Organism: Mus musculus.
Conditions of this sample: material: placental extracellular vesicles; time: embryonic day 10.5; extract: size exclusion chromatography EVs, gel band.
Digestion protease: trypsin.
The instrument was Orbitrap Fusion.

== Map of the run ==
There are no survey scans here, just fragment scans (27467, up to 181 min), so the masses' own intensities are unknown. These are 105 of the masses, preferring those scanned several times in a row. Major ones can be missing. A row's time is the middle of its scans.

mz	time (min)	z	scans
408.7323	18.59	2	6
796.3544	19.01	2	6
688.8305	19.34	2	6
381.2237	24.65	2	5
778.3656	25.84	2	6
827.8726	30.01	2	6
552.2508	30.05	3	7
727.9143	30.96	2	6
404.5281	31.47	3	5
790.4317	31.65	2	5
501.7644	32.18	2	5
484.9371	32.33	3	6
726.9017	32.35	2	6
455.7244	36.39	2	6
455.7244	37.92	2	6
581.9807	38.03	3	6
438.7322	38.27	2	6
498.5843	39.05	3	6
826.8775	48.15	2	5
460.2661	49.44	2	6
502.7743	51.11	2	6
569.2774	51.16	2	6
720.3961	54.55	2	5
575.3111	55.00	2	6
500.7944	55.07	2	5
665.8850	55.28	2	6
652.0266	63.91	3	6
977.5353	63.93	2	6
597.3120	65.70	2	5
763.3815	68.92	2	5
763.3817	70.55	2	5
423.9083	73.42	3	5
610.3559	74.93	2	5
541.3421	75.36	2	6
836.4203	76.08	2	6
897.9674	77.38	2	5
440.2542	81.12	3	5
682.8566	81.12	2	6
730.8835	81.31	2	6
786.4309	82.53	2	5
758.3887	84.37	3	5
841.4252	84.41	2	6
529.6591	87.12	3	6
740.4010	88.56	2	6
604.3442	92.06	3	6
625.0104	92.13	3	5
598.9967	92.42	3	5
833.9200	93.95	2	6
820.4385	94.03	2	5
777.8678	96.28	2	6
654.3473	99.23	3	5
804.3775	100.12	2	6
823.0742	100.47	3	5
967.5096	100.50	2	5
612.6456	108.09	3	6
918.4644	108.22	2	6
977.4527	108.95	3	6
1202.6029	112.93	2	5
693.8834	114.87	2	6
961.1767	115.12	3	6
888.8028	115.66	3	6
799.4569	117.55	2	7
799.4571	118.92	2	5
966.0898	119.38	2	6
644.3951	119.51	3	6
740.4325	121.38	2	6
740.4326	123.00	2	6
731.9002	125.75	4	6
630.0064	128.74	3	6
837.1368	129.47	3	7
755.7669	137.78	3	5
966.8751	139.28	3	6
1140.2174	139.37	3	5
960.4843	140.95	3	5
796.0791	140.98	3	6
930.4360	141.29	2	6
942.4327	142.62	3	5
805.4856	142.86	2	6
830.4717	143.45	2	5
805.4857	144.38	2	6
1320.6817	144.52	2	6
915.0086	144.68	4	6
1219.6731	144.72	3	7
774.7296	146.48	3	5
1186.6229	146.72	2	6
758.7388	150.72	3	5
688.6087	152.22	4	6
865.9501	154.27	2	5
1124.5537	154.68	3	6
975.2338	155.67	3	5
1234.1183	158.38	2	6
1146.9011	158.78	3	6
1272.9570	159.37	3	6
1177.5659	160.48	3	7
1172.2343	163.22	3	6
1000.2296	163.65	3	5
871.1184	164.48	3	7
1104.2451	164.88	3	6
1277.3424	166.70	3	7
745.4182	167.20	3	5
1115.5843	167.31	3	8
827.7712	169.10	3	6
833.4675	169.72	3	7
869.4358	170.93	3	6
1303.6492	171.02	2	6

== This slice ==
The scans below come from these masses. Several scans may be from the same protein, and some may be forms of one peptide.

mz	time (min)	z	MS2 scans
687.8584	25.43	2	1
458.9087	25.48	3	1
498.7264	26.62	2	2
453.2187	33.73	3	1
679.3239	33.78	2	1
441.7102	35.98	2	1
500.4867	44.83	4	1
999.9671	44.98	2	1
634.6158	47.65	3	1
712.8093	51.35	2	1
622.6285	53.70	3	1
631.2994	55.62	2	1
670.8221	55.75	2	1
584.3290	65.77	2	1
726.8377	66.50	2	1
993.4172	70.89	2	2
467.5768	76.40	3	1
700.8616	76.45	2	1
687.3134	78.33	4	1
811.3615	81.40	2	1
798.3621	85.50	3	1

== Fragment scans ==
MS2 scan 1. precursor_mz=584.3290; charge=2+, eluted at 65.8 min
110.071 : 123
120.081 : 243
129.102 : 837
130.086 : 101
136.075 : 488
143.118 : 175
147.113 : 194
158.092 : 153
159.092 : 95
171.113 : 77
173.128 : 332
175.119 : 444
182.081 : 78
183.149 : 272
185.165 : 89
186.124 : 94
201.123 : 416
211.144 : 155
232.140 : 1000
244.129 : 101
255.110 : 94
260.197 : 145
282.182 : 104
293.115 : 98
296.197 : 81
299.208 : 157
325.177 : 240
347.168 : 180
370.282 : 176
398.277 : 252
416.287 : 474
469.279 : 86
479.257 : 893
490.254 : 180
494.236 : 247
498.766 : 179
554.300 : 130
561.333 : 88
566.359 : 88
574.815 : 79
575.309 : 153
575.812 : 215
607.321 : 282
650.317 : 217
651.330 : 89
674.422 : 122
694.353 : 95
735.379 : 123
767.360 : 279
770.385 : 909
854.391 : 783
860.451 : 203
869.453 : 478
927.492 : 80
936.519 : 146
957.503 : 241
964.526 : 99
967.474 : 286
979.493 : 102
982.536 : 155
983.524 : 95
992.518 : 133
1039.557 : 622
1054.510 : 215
Call: KGLVYIFN(deam)GR 99%
Source protein: Integrin alpha-V (Itgav, P43406)
Interpreted peaks: y2+ 232.140, y6+ 770.385, y9+ 1039.557, imm(Y) 136.075, y7+ 869.453, y1+ 175.119, y5+ 607.321, b4+ 398.277, y4+ 494.236, imm(F) 120.081, prec-NH3++ 575.812, y3+ 347.168, a4+ 370.282, internal-GL-CO 143.118, b3+ 299.208, y8+ 982.536, y1-NH3+ 158.092, b8+ 936.519, b6+ 674.422, b3-NH3+ 282.182, y8+ isotope 983.524, b2+ 186.124, internal-GL 171.113

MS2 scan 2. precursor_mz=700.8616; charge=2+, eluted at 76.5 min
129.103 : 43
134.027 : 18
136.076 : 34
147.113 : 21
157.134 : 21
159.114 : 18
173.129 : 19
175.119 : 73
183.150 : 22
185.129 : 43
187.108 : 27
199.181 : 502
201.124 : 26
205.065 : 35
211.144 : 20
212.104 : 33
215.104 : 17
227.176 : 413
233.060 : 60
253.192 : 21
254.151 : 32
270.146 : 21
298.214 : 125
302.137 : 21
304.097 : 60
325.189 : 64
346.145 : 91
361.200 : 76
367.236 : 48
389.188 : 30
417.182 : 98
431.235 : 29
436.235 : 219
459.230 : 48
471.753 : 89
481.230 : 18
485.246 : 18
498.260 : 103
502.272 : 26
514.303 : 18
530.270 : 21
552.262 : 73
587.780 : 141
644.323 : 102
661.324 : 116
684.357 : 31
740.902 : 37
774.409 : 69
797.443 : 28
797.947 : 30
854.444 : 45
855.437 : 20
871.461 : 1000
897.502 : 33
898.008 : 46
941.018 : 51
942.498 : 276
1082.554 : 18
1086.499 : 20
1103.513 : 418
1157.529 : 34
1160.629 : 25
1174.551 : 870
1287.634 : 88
Call: ILAC[+58.0055]APLYHWR 90%
Source protein: Integrin alpha-V (Itgav, P43406)
Interpreted peaks: y6+ 871.461, y9+ 1174.551, a2+ 199.181, y8+ 1103.513, b2+ 227.176, y7+ 942.498, y6++ 436.235, y9++ 587.780, b3+ 298.214, y4+ 661.324, y3+ 498.260, y10++ 644.323, internal-LAC[+58.0055]A 417.182, internal-LAC[+58.0055] 346.145, y7++ 471.753, y10+ 1287.634, y2+ 361.200, y1+ 175.119, y8++ 552.262, y5+ 774.409, internal-AC[+58.0055] 233.060, internal-AC[+58.0055]A 304.097, b4+ 459.230, internal-LA 185.129, internal-AC[+58.0055]-CO 205.065, imm(Y) 136.076, y9-NH3+ 1157.529, a4+ 431.235, a5+ 502.272, internal-PL-CO 183.150, internal-LA-CO 157.134, b5+ 530.270, internal-PL 211.144, y3-NH3+ 481.230

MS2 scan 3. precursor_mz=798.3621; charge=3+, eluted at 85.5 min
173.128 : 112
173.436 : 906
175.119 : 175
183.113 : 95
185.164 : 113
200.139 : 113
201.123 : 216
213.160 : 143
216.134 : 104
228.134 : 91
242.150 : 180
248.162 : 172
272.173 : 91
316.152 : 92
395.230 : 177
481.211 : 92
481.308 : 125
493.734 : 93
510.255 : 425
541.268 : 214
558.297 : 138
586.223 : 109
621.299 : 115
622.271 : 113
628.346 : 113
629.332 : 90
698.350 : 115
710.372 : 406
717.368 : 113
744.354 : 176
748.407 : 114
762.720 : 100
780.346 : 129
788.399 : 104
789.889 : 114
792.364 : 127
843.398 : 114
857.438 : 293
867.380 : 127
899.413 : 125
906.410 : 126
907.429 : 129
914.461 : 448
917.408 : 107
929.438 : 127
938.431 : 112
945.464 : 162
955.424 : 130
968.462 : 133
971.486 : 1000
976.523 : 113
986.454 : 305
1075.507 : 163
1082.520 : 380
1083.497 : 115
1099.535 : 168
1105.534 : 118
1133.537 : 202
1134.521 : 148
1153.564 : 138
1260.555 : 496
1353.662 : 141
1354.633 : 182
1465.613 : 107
Call: SKNIDADGQGFC[+58.0055]QGGFSIDFTK 90%
Source protein: Integrin alpha-V (Itgav, P43406)
Interpreted peaks: y9+ 971.486, y11+ 1260.555, y8+ 914.461, y4+ 510.255, y6+ 710.372, y10-NH3+ 1082.520, b10+ 986.454, y7+ 857.438, internal-SI 201.123, b5-NH3+ 541.268, b11+ 1133.537, y3+ 395.230, b7+ 744.354, y2+ 248.162, y10+ 1099.535, b5+ 558.297, b10-H2O+ 968.462, b9+ 929.438, prec-H2O+++ 792.364, a11+ 1105.534, y11-NH3++ 622.271, internal-NI-CO 200.139, internal-SI-CO 173.128, b2+ 216.134, internal-SI-H2O 183.113, b10++ 493.734, internal-SID 316.152, internal-NI 228.134, b6+ 629.332

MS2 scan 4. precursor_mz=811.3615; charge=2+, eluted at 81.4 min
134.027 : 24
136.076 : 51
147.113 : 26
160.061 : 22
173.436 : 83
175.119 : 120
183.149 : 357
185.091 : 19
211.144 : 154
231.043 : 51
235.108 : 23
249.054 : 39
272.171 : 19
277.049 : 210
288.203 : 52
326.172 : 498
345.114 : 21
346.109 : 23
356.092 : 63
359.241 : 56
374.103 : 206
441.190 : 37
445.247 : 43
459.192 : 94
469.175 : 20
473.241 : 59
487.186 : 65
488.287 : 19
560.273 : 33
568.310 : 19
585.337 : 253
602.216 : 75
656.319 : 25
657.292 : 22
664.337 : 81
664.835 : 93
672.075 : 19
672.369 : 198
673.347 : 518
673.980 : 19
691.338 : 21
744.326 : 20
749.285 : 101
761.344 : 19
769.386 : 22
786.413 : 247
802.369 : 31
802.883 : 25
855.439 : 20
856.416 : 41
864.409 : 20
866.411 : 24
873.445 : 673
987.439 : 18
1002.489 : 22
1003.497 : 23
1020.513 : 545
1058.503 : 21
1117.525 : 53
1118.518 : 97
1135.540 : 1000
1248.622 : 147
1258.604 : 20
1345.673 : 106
Call: C[+58.0055]DPIDFSNSPEALR 90%
Source protein: Very long chain fatty acid elongase 1 (Elovl1, Q9JLJ5)
Interpreted peaks: y10+ 1135.540, y8+ 873.445, y9+ 1020.513, y12++ 673.347, internal-DPI 326.172, internal-PI-CO 183.149, y5+ 585.337, y7+ 786.413, b2+ 277.049, b3+ 374.103, y6+ 672.369, internal-PI 211.144, y11+ 1248.622, y1+ 175.119, y12+ 1345.673, b6+ 749.285, y10-NH3+ 1118.518, a4+ 459.192, y12-NH3++ 664.835, y12-H2O++ 664.337, b5+ 602.216, b4+ 487.186, b3-H2O+ 356.092, internal-PIDF 473.241, y3+ 359.241, y10-H2O+ 1117.525, y2+ 288.203, y8-NH3+ 856.416, a2+ 249.054, internal-PIDFS 560.273, a1+ 134.027, a3+ 346.109, internal-FS 235.108, y9-NH3+ 1003.497, y7-NH3+ 769.386, y8-H2O+ 855.439, b4-H2O+ 469.175, y4+ 488.287, y5-NH3+ 568.310, internal-SP 185.091

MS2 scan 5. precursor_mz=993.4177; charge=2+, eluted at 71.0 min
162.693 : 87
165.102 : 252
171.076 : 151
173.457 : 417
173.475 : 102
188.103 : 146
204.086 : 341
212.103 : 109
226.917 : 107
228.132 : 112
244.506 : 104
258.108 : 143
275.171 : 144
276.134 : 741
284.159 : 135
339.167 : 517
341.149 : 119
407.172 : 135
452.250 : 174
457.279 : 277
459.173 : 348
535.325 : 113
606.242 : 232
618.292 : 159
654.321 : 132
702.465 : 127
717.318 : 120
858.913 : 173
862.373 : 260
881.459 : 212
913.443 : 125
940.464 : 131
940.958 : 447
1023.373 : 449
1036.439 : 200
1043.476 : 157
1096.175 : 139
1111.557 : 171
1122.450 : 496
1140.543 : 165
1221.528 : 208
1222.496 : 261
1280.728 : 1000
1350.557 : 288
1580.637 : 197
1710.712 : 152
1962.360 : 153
Call: FQMTQEVVC[+58.0055]DEC[+58.0055]PNVK 90%
Source protein: DnaJ homolog subfamily B member 11 (Dnajb11, Q99KV1)
Interpreted peaks: b2+ 276.134, y9+ 1122.450, y8+ 1023.373, y11+ 1350.557, y4+ 457.279, b10-NH3+ 1222.496, y7+ 862.373, y10+ 1221.528, y5+ 618.292, y14+ 1710.712, b3+ 407.172

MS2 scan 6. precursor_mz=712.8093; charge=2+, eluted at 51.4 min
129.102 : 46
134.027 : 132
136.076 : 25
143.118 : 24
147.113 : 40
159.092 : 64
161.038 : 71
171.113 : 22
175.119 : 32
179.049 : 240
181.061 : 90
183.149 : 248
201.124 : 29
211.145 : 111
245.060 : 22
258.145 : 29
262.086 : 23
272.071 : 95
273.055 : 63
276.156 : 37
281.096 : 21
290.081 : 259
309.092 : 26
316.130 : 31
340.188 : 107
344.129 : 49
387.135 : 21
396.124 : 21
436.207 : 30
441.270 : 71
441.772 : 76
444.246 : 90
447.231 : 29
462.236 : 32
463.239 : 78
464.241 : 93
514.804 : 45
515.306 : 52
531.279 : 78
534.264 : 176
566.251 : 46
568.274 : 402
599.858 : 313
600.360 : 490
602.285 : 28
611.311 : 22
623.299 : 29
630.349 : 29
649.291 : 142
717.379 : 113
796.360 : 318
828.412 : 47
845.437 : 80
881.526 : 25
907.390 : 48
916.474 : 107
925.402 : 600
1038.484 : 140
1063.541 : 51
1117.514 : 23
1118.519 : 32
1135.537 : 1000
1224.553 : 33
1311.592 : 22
Call: C[+58.0055]QPIEFDSTGNR 90%
Source protein: Integrin alpha-V (Itgav, P43406)
Interpreted peaks: y10+ 1135.537, y8+ 925.402, y10++ 568.274, y7+ 796.360, b2+ 290.081, internal-PI-CO 183.149, y5+ 534.264, y6+ 649.291, y9+ 1038.484, a1+ 134.027, internal-PI 211.145, internal-PIE 340.188, b2-H2O+ 272.071, b2-NH3+ 273.055, y8-H2O+ 907.390, y1+ 175.119, y10-NH3+ 1118.519, y11-H2O++ 623.299, y4+ 447.231, internal-PIEFD 602.285, a2+ 262.086, b3+ 387.135

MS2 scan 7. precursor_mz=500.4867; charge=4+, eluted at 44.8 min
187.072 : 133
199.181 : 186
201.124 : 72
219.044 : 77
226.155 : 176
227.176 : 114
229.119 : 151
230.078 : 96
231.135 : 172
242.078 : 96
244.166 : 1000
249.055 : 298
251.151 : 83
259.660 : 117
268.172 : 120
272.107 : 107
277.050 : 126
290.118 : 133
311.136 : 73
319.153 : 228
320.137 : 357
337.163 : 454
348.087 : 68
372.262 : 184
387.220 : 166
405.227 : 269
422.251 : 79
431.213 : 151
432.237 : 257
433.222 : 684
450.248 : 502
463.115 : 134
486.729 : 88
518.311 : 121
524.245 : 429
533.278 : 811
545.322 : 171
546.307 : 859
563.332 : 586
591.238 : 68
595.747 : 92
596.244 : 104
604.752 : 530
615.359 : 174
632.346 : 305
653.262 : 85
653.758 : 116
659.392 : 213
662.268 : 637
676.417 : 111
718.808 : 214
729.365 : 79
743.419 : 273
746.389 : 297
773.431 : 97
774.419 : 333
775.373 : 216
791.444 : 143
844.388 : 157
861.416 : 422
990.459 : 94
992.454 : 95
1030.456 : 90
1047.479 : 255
Call: QAHILLDC[+58.0055]GEDNVC[+58.0055]KPK 90%
Source protein: Integrin alpha-V (Itgav, P43406)
Interpreted peaks: y2+ 244.166, b5-NH3+ 546.307, y4+ 533.278, b4-NH3+ 433.222, y11++ 662.268, b5+ 563.332, y10++ 604.752, b4+ 450.248, b3+ 337.163, y9++ 524.245, y7+ 861.416, b3-NH3+ 320.137, b7-NH3+ 774.419, y5+ 632.346, internal-DC[+58.0055]-CO 249.055, y6+ 746.389, b4-H2O+ 432.237, y9+ 1047.479, b3-H2O+ 319.153, y12++ 718.808, b6-NH3+ 659.392, internal-IL-CO 199.181, y3+ 372.262, y2-H2O+ 226.155, b5-H2O+ 545.322, b7-H2O++ 387.220, y7-NH3+ 844.388, internal-LD 229.119, y7++ 431.213, b7+ 791.444, internal-DC[+58.0055]GE 463.115, internal-C[+58.0055]K 290.118, internal-GE 187.072, internal-DC[+58.0055] 277.050, y11-NH3++ 653.758, internal-IL 227.176, b6+ 676.417, y10-NH3++ 596.244, b7-H2O+ 773.431, internal-DN 230.078, b9-NH3+ 992.454, y8+ 990.459, y10-H2O++ 595.747, y9-NH3+ 1030.456, y8-H2O++ 486.729, y11-H2O++ 653.262, internal-HI 251.151, a4+ 422.251, y6-NH3+ 729.365, internal-C[+58.0055]G 219.044, internal-LD-CO 201.124, internal-C[+58.0055]GE 348.087

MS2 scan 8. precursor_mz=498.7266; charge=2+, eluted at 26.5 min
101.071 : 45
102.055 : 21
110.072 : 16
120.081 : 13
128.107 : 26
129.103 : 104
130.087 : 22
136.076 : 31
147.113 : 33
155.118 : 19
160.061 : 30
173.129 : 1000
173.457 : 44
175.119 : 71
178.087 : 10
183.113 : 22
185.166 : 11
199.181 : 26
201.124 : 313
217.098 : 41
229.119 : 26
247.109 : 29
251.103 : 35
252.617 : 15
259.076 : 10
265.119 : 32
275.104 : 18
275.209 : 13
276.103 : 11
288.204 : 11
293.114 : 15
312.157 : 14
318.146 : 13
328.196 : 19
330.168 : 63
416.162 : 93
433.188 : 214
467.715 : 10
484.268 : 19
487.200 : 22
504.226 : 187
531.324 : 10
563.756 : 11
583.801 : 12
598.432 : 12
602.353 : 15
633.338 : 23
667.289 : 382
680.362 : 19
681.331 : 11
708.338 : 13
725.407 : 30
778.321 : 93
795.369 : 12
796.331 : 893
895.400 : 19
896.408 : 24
Call: TVEYAPC[+58.0055]R 90%
Source protein: Integrin alpha-V (Itgav, P43406)
Interpreted peaks: a2+ 173.129, y6+ 796.331, y5+ 667.289, b2+ 201.124, y3+ 433.188, y4+ 504.226, y3-NH3+ 416.162, y6-H2O+ 778.321, y1+ 175.119, b3+ 330.168, internal-EY-CO 265.119, imm(Y) 136.076, internal-VE 229.119, y4-NH3+ 487.200, b2-H2O+ 183.113, imm(E) 102.055, y7+ 895.400, internal-EY-H2O 275.104, y4++ 252.617, internal-EY 293.114, b3-H2O+ 312.157, internal-PC[+58.0055] 259.076

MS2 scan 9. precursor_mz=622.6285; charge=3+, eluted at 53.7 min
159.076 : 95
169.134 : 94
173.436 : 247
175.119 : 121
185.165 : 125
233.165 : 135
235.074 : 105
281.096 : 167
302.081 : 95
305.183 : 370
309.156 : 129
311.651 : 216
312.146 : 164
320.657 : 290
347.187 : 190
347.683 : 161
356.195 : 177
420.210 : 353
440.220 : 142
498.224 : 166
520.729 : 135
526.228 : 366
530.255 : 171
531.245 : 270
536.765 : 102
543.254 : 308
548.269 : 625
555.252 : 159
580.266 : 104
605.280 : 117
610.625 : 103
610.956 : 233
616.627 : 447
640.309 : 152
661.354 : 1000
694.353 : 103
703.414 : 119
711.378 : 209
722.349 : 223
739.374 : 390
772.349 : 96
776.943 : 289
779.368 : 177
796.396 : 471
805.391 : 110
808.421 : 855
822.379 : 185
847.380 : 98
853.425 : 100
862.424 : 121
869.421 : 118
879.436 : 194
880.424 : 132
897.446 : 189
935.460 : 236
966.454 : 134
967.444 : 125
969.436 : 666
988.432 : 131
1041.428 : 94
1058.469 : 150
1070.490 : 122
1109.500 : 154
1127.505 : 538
Call: QEREPVGTC[+58.0055]FLQDGTK 90%
Source protein: Integrin alpha-V (Itgav, P43406)
Interpreted peaks: y6+ 661.354, y7+ 808.421, y8+ 969.436, y5+ 548.269, y10+ 1127.505, b7+ 796.396, prec-H2O+++ 616.627, b6+ 739.374, y3+ 305.183, b4-NH3+ 526.228, y4+ 420.210, b4+ 543.254, b5++ 320.657, y5-NH3+ 531.245, b6-NH3+ 722.349, b5-H2O++ 311.651, a6+ 711.378, b8-H2O+ 879.436, b8+ 897.446, b7-NH3+ 779.368, y5-H2O+ 530.255, b5-NH3++ 312.146, y10-H2O++ 555.252, y10-H2O+ 1109.500, b5+ 640.309, b9+ 1058.469, b8-H2O++ 440.220, b9-H2O++ 520.729, b8-NH3+ 880.424, y9+ 1070.490, y11-NH3++ 605.280, b13-H2O++ 772.349, internal-GT 159.076, b9-NH3+ 1041.428

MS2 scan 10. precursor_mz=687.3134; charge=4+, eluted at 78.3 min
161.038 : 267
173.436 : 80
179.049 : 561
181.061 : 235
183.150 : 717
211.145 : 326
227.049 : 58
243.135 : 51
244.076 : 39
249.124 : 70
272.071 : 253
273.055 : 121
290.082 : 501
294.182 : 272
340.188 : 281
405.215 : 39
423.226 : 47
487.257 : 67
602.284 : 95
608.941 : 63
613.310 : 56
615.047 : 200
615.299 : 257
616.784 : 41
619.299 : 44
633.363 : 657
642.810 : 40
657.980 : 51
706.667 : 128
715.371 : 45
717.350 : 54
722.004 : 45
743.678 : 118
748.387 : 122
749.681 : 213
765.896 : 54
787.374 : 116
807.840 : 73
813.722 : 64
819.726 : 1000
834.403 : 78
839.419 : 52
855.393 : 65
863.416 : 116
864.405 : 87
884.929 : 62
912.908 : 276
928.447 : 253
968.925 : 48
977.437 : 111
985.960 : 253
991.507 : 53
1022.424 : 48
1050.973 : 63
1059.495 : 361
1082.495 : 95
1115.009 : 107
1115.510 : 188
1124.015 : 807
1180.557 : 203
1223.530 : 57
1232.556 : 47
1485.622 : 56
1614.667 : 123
Call: C[+58.0055]QPIEFDSTGNRDYAKDDPLEFK 90%
Source protein: Integrin alpha-V (Itgav, P43406)
Interpreted peaks: y21+++ 819.726, y19++ 1124.015, internal-PI-CO 183.150, y5+ 633.363, b2+ 290.082, y18++ 1059.495, internal-PI 211.145, internal-PIE 340.188, y2+ 294.182, y21++++ isotope 615.299, b2-H2O+ 272.071, y16++ 928.447, y17++ 985.960, y19+++ 749.681, y20++ 1180.557, y21++++ 615.047, y19-NH3++ 1115.510, y18+++ 706.667, y6+ 748.387, b2-NH3+ 273.055, y20+++ 787.374, y7+ 863.416, y19-H2O++ 1115.009, internal-PIEFD 602.284, y7+ isotope 864.405, y14++ 834.403, y8-H2O++ 487.257, y18-NH3++ 1050.973, y15++ 884.929, y10++ 613.310, y8+ 991.507, internal-IE 243.135, y3+ 423.226, y16+++ 619.299, y3-H2O+ 405.215

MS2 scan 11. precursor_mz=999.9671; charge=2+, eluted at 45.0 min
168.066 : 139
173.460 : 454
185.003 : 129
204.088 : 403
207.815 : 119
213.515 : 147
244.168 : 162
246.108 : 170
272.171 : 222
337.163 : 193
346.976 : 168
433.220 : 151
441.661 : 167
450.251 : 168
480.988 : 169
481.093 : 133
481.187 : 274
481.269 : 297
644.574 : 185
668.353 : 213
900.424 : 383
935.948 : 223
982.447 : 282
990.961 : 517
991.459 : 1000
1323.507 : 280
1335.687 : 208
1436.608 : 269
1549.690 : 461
Same neutral mass as scan 7, at another charge and at about the same time. Recurring here: that scan's b3+, b4+ and y2+.
Call: QAHILLDC[+58.0055]GEDNVC[+58.0055]KPK 90%
Source protein: Integrin alpha-V (Itgav, P43406)
Interpreted peaks: prec-NH3++ 991.459, prec-H2O++ 990.961, y13+ 1549.690, y15++ 900.424, y11+ 1323.507, y12+ 1436.608, y16++ 935.948, b3+ 337.163, b4+ 450.251, y2+ 244.168, b4-NH3+ 433.220

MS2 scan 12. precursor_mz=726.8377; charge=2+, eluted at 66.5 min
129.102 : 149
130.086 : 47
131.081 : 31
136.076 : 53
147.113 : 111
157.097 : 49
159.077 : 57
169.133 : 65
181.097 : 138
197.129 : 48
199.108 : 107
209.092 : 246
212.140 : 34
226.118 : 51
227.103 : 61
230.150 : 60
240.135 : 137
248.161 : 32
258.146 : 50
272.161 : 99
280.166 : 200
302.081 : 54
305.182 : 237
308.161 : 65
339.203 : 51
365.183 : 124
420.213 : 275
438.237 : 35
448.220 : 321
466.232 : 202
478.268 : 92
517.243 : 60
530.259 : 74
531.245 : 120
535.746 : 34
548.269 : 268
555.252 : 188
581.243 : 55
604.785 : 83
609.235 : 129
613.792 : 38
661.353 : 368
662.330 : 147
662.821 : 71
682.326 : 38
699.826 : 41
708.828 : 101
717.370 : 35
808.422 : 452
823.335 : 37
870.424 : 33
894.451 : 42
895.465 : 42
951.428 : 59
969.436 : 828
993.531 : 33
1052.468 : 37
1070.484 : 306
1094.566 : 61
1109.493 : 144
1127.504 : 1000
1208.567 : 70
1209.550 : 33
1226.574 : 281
Compared with scan 9, this peptide measures about 413.20 Da lighter. Recurring here: that scan's y3+, y4+, y5+, y6+, y7+, y8+, y9+ and y10+. Shifted by that mass: that scan's b5+ to 227.103 (b2+ here).
Call: EPVGTC[+58.0055]FLQDGTK 90%
Source protein: Integrin alpha-V (Itgav, P43406)
Interpreted peaks: y10+ 1127.504, y8+ 969.436, y7+ 808.422, y6+ 661.353, y9+ 1070.484, y11+ 1226.574, y4+ 420.213, y5+ 548.269, b2-H2O+ 209.092, y3+ 305.182, b5-H2O+ 466.232, y10-H2O++ 555.252, y1-H2O+ 129.102, y10-H2O+ 1109.493, internal-VGT-H2O 240.135, b4-H2O+ 365.183, y5-NH3+ 531.245, y1+ 147.113, a2+ 199.108, y11-H2O++ 604.785, y5-H2O+ 530.259, y11-H2O+ 1208.567, internal-PV-CO 169.133, b3-H2O+ 308.161, b2+ 227.103, y2-H2O+ 230.150, y8-H2O+ 951.428, internal-GT 159.077, internal-VGT 258.146, internal-VG 157.097, internal-PV 197.129, y1-NH3+ 130.086, y11++ 613.792, y9-H2O+ 1052.468, y9++ 535.746, y11-NH3+ 1209.550, y2+ 248.161, internal-GT-CO 131.081

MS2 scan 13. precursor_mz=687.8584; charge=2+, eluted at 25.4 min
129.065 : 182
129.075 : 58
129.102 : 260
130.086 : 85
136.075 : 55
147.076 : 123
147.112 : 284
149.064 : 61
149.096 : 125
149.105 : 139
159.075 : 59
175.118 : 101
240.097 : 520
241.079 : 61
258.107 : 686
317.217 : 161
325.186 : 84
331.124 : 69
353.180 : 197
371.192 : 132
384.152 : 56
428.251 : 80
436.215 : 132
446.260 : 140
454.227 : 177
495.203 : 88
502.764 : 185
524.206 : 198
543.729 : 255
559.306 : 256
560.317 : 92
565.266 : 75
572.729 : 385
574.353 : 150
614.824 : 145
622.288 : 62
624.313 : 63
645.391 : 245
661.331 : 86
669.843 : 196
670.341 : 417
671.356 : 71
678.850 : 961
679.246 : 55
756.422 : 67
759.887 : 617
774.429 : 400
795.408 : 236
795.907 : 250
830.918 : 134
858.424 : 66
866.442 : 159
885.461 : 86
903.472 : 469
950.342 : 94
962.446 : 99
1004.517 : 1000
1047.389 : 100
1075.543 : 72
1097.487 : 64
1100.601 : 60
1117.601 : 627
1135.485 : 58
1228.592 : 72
Call: EQLTEEAKEGIK 99%
Source protein: DnaJ homolog subfamily B member 11 (Dnajb11, Q99KV1)
Interpreted peaks: y9+ 1004.517, prec-H2O++ 678.850, b2+ 258.107, y10+ 1117.601, b2-H2O+ 240.097, y8+ 903.472, y7+ 774.429, y1+ 147.112, y1-H2O+ 129.102, y10++ 559.306, y6+ 645.391, b3-H2O+ 353.180, y9++ 502.764, b4-H2O+ 454.227, y3+ 317.217, y5+ 574.353, y4+ 446.260, b3+ 371.192, y8-H2O+ 885.461, y1-NH3+ 130.086, y4-H2O+ 428.251, b11+ 1228.592, y7-H2O+ 756.422, b2-NH3+ 241.079

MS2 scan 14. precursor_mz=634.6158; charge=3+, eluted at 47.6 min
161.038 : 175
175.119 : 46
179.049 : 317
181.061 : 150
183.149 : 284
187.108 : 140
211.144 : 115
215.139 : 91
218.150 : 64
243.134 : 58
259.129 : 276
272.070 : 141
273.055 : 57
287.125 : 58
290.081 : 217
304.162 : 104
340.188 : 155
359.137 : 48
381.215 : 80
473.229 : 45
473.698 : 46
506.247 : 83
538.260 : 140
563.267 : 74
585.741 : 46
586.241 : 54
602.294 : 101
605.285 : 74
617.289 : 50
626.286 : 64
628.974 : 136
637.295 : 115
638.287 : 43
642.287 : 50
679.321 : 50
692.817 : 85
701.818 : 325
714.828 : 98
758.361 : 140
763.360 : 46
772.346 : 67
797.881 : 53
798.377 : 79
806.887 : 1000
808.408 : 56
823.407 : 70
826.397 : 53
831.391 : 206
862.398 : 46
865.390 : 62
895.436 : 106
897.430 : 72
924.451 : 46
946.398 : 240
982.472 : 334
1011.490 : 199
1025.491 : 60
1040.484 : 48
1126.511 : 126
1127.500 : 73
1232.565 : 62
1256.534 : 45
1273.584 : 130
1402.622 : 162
Compared with scan 6, this peptide measures about 477.22 Da heavier. Shared peaks include scan 6's b2+. Moved by the same mass: scan 6's y4+ to 924.451 (y8+ here), y5+ to 1011.490 (y9+ here), y6+ to 1126.511 (y10+ here), y7+ to 1273.584 (y11+ here), y8+ to 1402.622 (y12+ here).
Call: C[+58.0055]QPIEFDSTGNRDYAK 90%
Source protein: Integrin alpha-V (Itgav, P43406)
Interpreted peaks: y14++ 806.887, y12++ 701.818, internal-PI-CO 183.149, b2+ 290.081, y9+ 1011.490, y12+ 1402.622, internal-PIE 340.188, b2-H2O+ 272.070, y14+++ 538.260, y13++ 758.361, y11+ 1273.584, y10+ 1126.511, internal-PI 211.144, y11++ 637.295, internal-IE-CO 215.139, y12-H2O++ 692.817, y9++ 506.247, y3+ 381.215, y14-NH3++ 798.377, y10+ isotope 1127.500, y7+ 823.407, y2+ 218.150, internal-IE 243.134, b2-NH3+ 273.055, y14-H2O++ 797.881, a3+ 359.137, y8+ 924.451, y15-NH3++ 862.398

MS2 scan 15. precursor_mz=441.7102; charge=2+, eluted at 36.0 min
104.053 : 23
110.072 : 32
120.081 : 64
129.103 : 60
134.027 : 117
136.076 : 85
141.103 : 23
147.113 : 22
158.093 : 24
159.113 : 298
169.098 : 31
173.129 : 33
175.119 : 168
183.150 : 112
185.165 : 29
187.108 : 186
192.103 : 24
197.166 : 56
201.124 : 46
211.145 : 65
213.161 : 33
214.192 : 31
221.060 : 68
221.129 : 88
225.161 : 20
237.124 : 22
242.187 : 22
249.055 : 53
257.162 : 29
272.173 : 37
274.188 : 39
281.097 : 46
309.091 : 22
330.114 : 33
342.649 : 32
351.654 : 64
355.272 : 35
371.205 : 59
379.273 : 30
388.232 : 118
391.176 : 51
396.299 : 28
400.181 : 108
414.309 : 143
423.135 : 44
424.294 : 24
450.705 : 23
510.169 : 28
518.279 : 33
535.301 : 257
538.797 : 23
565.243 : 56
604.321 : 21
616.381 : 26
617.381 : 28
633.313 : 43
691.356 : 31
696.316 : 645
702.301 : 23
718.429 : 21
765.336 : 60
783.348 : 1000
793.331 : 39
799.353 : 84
Call: VSC[+58.0055]FNVR 90%
Source protein: Integrin alpha-V (Itgav, P43406)
Interpreted peaks: y6+ 783.348, y5+ 696.316, a2+ 159.113, y4+ 535.301, b2+ 187.108, y1+ 175.119, y3+ 388.232, internal-SC[+58.0055]-CO 221.060, imm(F) 120.081, y6-H2O+ 765.336, y3-NH3+ 371.205, internal-SC[+58.0055] 249.055, internal-C[+58.0055]F-CO 281.097, internal-C[+58.0055]FN 423.135, y2+ 274.188, b3-H2O+ 330.114, y4-NH3+ 518.279, b2-H2O+ 169.098, y2-NH3+ 257.162, internal-SC[+58.0055]FN 510.169, y1-NH3+ 158.093, internal-C[+58.0055]F 309.091

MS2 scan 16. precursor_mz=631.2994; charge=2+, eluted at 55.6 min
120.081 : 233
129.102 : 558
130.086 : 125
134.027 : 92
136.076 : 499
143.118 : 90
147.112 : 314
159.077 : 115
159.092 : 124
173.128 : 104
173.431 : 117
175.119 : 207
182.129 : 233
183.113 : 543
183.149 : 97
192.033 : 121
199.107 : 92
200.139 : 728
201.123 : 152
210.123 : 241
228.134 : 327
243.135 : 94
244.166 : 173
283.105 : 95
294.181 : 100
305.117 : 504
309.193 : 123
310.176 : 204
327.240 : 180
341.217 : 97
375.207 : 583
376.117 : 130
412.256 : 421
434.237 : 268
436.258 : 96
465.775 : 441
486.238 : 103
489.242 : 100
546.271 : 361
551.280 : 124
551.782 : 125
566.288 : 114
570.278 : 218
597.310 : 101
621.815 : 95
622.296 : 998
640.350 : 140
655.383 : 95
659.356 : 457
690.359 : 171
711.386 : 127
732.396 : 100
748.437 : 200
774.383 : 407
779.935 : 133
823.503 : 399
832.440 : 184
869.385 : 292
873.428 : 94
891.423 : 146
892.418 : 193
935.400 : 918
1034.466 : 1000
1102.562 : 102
Call: QVVC[+58.0055]DLGNPMK 90%
Source protein: Integrin alpha-V (Itgav, P43406)
Interpreted peaks: y9+ 1034.466, prec-H2O++ 622.296, y8+ 935.400, a2+ 200.139, y3+ 375.207, y1-H2O+ 129.102, y6+ 659.356, y7+ 774.383, y5+ 546.271, b2+ 228.134, y1+ 147.112, b8-H2O+ 869.385, b2-H2O+ 210.123, b3-NH3+ 310.176, internal-VC[+58.0055]D 376.117, y1-NH3+ 130.086, b3-H2O+ 309.193

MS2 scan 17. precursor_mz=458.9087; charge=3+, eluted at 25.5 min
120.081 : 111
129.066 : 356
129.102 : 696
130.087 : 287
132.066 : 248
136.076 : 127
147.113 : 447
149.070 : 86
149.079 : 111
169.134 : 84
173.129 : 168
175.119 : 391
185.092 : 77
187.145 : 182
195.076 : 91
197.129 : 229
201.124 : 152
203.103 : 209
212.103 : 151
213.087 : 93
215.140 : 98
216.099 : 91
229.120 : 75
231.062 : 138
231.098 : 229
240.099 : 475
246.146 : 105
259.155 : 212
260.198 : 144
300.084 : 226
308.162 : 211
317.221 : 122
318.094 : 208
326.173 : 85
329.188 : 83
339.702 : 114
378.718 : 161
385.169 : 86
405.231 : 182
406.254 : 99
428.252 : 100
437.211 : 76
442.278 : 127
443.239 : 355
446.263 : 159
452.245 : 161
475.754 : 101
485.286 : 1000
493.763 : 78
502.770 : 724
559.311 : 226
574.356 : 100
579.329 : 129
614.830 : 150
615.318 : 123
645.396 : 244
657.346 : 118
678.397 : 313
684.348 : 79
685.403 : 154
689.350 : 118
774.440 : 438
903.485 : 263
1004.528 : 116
The same neutral mass as scan 13, at another charge and at about the same time. Shared peaks include that scan's y4+, y5+, y6+, y7+, y8+, y9+, y9++ and y10++.
Call: EQLTEEAKEGIK 99%
Source protein: DnaJ homolog subfamily B member 11 (Dnajb11, Q99KV1)
Interpreted peaks: y9++ 502.770, y1-H2O+ 129.102, b2-H2O+ 240.099, y1+ 147.113, y7+ 774.440, y8-H2O++ 443.239, y1-NH3+ 130.087, y8+ 903.485, y6+ 645.396, y10++ 559.311, y8++ 452.245, y7-H2O++ 378.718, y4+ 446.263, y2+ 260.198, y3+ 317.221, y9+ 1004.528, y4-H2O+ 428.252, y5+ 574.356, internal-EAK 329.188, y9-H2O++ 493.763

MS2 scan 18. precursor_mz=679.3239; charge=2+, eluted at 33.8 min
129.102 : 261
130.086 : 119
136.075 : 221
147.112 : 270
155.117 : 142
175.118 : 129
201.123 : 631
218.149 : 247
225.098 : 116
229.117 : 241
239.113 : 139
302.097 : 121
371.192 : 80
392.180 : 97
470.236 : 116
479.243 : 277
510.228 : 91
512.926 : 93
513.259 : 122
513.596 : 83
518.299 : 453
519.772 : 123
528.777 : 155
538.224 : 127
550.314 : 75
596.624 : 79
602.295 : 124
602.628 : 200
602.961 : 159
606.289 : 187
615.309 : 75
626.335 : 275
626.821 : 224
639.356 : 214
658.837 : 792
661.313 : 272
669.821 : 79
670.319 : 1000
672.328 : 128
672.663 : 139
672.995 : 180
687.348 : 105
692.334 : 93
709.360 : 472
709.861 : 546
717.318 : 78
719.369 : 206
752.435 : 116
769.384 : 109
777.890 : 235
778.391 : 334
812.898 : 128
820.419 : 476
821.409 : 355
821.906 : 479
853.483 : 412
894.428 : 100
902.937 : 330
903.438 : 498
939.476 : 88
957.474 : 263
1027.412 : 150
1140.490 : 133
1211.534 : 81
Call: EGDVHTLGC[+58.0055]GIAK 90%
Source protein: Integrin alpha-V (Itgav, P43406)
Interpreted peaks: prec-H2O++ 670.319, y2-NH3+ 201.123, y8+ 820.419, y8+ isotope 821.409, y9++ 479.243, y1+ 147.112, y9+ 957.474, y1-H2O+ 129.102, y2+ 218.149, y7+ 719.369, y6+ 606.289, y10++ 528.777, b10+ 1027.412, b11+ 1140.490, b5+ 538.224, y10-H2O++ 519.772, b3+ 302.097, y1-NH3+ 130.086, y9-H2O++ 470.236, a5+ 510.228, y9-H2O+ 939.476, b12+ 1211.534

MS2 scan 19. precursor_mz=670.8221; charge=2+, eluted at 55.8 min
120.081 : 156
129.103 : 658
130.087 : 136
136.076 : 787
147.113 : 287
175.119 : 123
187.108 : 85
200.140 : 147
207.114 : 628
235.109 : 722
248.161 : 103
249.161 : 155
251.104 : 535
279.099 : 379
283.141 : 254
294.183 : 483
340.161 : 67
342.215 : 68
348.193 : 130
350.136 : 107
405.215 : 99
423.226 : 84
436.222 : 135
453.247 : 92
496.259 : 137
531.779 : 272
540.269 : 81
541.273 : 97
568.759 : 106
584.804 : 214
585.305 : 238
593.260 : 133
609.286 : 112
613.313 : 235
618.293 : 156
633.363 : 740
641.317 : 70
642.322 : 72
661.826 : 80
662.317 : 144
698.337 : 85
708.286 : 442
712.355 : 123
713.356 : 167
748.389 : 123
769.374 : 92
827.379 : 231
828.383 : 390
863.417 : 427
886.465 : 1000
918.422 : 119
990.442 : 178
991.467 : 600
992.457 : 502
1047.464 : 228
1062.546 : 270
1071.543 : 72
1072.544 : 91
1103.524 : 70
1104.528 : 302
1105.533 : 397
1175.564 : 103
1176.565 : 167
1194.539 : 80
Against scan 10, this peptide measures about 1405.59 Da lighter. The peaks in common include scan 10's y2+, y3+, y5+, y6+, y7+ and y10++.
Call: DYAKDDPLEFK 99%
Source protein: Integrin alpha-V (Itgav, P43406)
Interpreted peaks: imm(Y) 136.076, y5+ 633.363, y1-H2O+ 129.103, a2+ 251.104, y2+ 294.183, b6+ 708.286, y7+ 863.417, b2+ 279.099, y1+ 147.113, y9++ 531.779, y9+ 1062.546, y10++ 613.313, b9+ 1047.464, imm(F) 120.081, internal-AK 200.140, prec-NH3++ 662.317, y8++ 496.259, y1-NH3+ 130.087, b5+ 593.260, y6+ 748.389, b8+ 918.422, b3+ 350.136, y3-H2O+ 405.215, y3+ 423.226, b10+ 1194.539, prec-H2O++ 661.826
Probably co-isolated: YALYDATYETK (2+), giving b2+ 235.109, y2+ 248.161, b3+ 348.193, y4+ 540.269, y5+ 641.317, y6+ 712.355, y7+ 827.379, y8+ 990.442, y9+ 1103.524

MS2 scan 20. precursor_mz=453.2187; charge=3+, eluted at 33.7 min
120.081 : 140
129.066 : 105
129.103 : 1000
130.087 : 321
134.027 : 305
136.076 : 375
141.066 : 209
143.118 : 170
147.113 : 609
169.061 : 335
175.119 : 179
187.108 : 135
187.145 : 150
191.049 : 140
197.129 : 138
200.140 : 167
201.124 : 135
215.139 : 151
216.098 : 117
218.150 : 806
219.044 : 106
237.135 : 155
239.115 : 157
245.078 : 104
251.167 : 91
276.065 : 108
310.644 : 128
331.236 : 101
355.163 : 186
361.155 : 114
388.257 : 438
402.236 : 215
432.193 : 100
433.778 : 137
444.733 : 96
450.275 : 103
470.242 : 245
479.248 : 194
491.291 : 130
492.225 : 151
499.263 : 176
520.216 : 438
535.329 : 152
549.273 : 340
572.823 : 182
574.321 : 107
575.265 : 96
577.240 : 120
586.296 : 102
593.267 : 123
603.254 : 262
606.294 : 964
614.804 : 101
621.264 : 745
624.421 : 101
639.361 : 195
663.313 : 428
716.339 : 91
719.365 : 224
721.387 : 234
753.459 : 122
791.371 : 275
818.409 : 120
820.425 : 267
Same neutral mass as scan 18, in a different charge state and at about the same time. The peaks in common include that scan's y1+, y2+, y6+, y8+ and y9++.
Call: EGDVHTLGC[+58.0055]GIAK 90%
Source protein: Integrin alpha-V (Itgav, P43406)
Interpreted peaks: y1-H2O+ 129.103, y6+ 606.294, y2+ 218.150, b6-H2O+ 621.264, y1+ 147.113, y4+ 388.257, b5-H2O+ 520.216, y5+ 549.273, b2-H2O+ 169.061, y1-NH3+ 130.087, b8-H2O+ 791.371, y8+ 820.425, y9-H2O++ 470.242, y9++ 479.248, y2-H2O+ 200.140, internal-HT 239.115, internal-VH 237.135, internal-TL 215.139, internal-TL-CO 187.145, internal-GC[+58.0055]-CO 191.049, internal-TL-H2O 197.129, y2-NH3+ 201.124, internal-GC[+58.0055]G 276.065, internal-GC[+58.0055] 219.044, y11++ 586.296, y3+ 331.236, y12++ 614.804

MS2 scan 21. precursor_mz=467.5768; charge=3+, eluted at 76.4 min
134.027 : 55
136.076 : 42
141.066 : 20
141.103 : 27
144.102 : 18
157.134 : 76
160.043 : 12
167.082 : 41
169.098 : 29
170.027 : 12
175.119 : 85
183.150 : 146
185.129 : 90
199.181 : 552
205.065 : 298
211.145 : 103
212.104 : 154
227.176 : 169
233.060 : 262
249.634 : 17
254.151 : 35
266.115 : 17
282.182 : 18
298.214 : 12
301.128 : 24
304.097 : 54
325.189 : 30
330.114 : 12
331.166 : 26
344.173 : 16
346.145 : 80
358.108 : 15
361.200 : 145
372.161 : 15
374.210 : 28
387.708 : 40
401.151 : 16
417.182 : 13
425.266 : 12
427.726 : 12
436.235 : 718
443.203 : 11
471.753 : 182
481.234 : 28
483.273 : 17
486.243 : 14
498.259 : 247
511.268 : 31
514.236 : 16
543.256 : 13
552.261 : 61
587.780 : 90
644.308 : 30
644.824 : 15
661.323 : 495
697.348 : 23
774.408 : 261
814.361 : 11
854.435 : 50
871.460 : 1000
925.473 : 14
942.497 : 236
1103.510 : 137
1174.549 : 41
Same neutral mass as scan 2, in a different charge state and at about the same time. The peaks in common include that scan's y6+, y6++, y7+, y7++, y8+, y8++, y9+ and y9++.
Call: ILAC[+58.0055]APLYHWR 90%
Source protein: Integrin alpha-V (Itgav, P43406)
Interpreted peaks: y6+ 871.460, y6++ 436.235, a2+ 199.181, y4+ 661.323, internal-AC[+58.0055]-CO 205.065, internal-AC[+58.0055] 233.060, y5+ 774.408, y3+ 498.259, y7+ 942.497, y7++ 471.753, b2+ 227.176, internal-PL-CO 183.150, y2+ 361.200, y8+ 1103.510, internal-PL 211.145, internal-LA 185.129, y9++ 587.780, y1+ 175.119, internal-LAC[+58.0055] 346.145, internal-LA-CO 157.134, y8++ 552.261, internal-AC[+58.0055]A 304.097, y6-NH3+ 854.435, imm(Y) 136.076, y9+ 1174.549, y5++ 387.708, internal-PLYH 511.268, internal-AP 169.098, internal-PLY 374.210, y3-NH3+ 481.234, internal-AP-CO 141.103, y4++ 331.166, internal-YH 301.128, internal-PLYHW 697.348, internal-APL 282.182, y3++ 249.634, y2-NH3+ 344.173, internal-AC[+58.0055]AP 401.151, y7-NH3+ 925.473, internal-LAC[+58.0055]A 417.182, b3+ 298.214, internal-C[+58.0055]AP 330.114, y6-NH3++ 427.726, internal-C[+58.0055]APL 443.203

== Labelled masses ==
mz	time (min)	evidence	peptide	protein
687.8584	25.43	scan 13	EQLTEEAKEGIK	Dnajb11
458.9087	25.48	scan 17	EQLTEEAKEGIK	Dnajb11
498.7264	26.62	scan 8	TVEYAPC[+58.0055]R	Itgav
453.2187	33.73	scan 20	EGDVHTLGC[+58.0055]GIAK	Itgav
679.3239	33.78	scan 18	EGDVHTLGC[+58.0055]GIAK	Itgav
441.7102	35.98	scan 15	VSC[+58.0055]FNVR	Itgav
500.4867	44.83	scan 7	QAHILLDC[+58.0055]GEDNVC[+58.0055]KPK	Itgav
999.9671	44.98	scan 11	QAHILLDC[+58.0055]GEDNVC[+58.0055]KPK	Itgav
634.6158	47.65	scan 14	C[+58.0055]QPIEFDSTGNRDYAK	Itgav
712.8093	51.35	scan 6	C[+58.0055]QPIEFDSTGNR	Itgav
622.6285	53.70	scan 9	QEREPVGTC[+58.0055]FLQDGTK	Itgav
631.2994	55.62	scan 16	QVVC[+58.0055]DLGNPMK	Itgav
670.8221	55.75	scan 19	DYAKDDPLEFK	Itgav
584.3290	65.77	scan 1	KGLVYIFN(deam)GR	Itgav
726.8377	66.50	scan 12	EPVGTC[+58.0055]FLQDGTK	Itgav
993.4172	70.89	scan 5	FQMTQEVVC[+58.0055]DEC[+58.0055]PNVK	Dnajb11
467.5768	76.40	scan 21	ILAC[+58.0055]APLYHWR	Itgav
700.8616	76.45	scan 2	ILAC[+58.0055]APLYHWR	Itgav
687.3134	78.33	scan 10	C[+58.0055]QPIEFDSTGNRDYAKDDPLEFK	Itgav
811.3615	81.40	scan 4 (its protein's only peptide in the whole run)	C[+58.0055]DPIDFSNSPEALR	Elovl1 (rests on one peptide)
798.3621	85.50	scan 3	SKNIDADGQGFC[+58.0055]QGGFSIDFTK	Itgav

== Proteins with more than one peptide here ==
- Scans 1, 2, 3, 6, 7, 8, 9, 10, 11, 12, 14, 15, 16, 18, 19, 20 and 21: 14 peptides of Integrin alpha-V (Itgav, P43406). These scans cover residues 97-119, 135-145, 150-195, 400-409, 500-506, 619-635, 708-718 and 892-904 of its 1044 residues.
- Scans 5, 13 and 17: 2 peptides of DnaJ homolog subfamily B member 11 (Dnajb11, Q99KV1). These scans cover residues 185-200 and 329-340 of its 358 residues.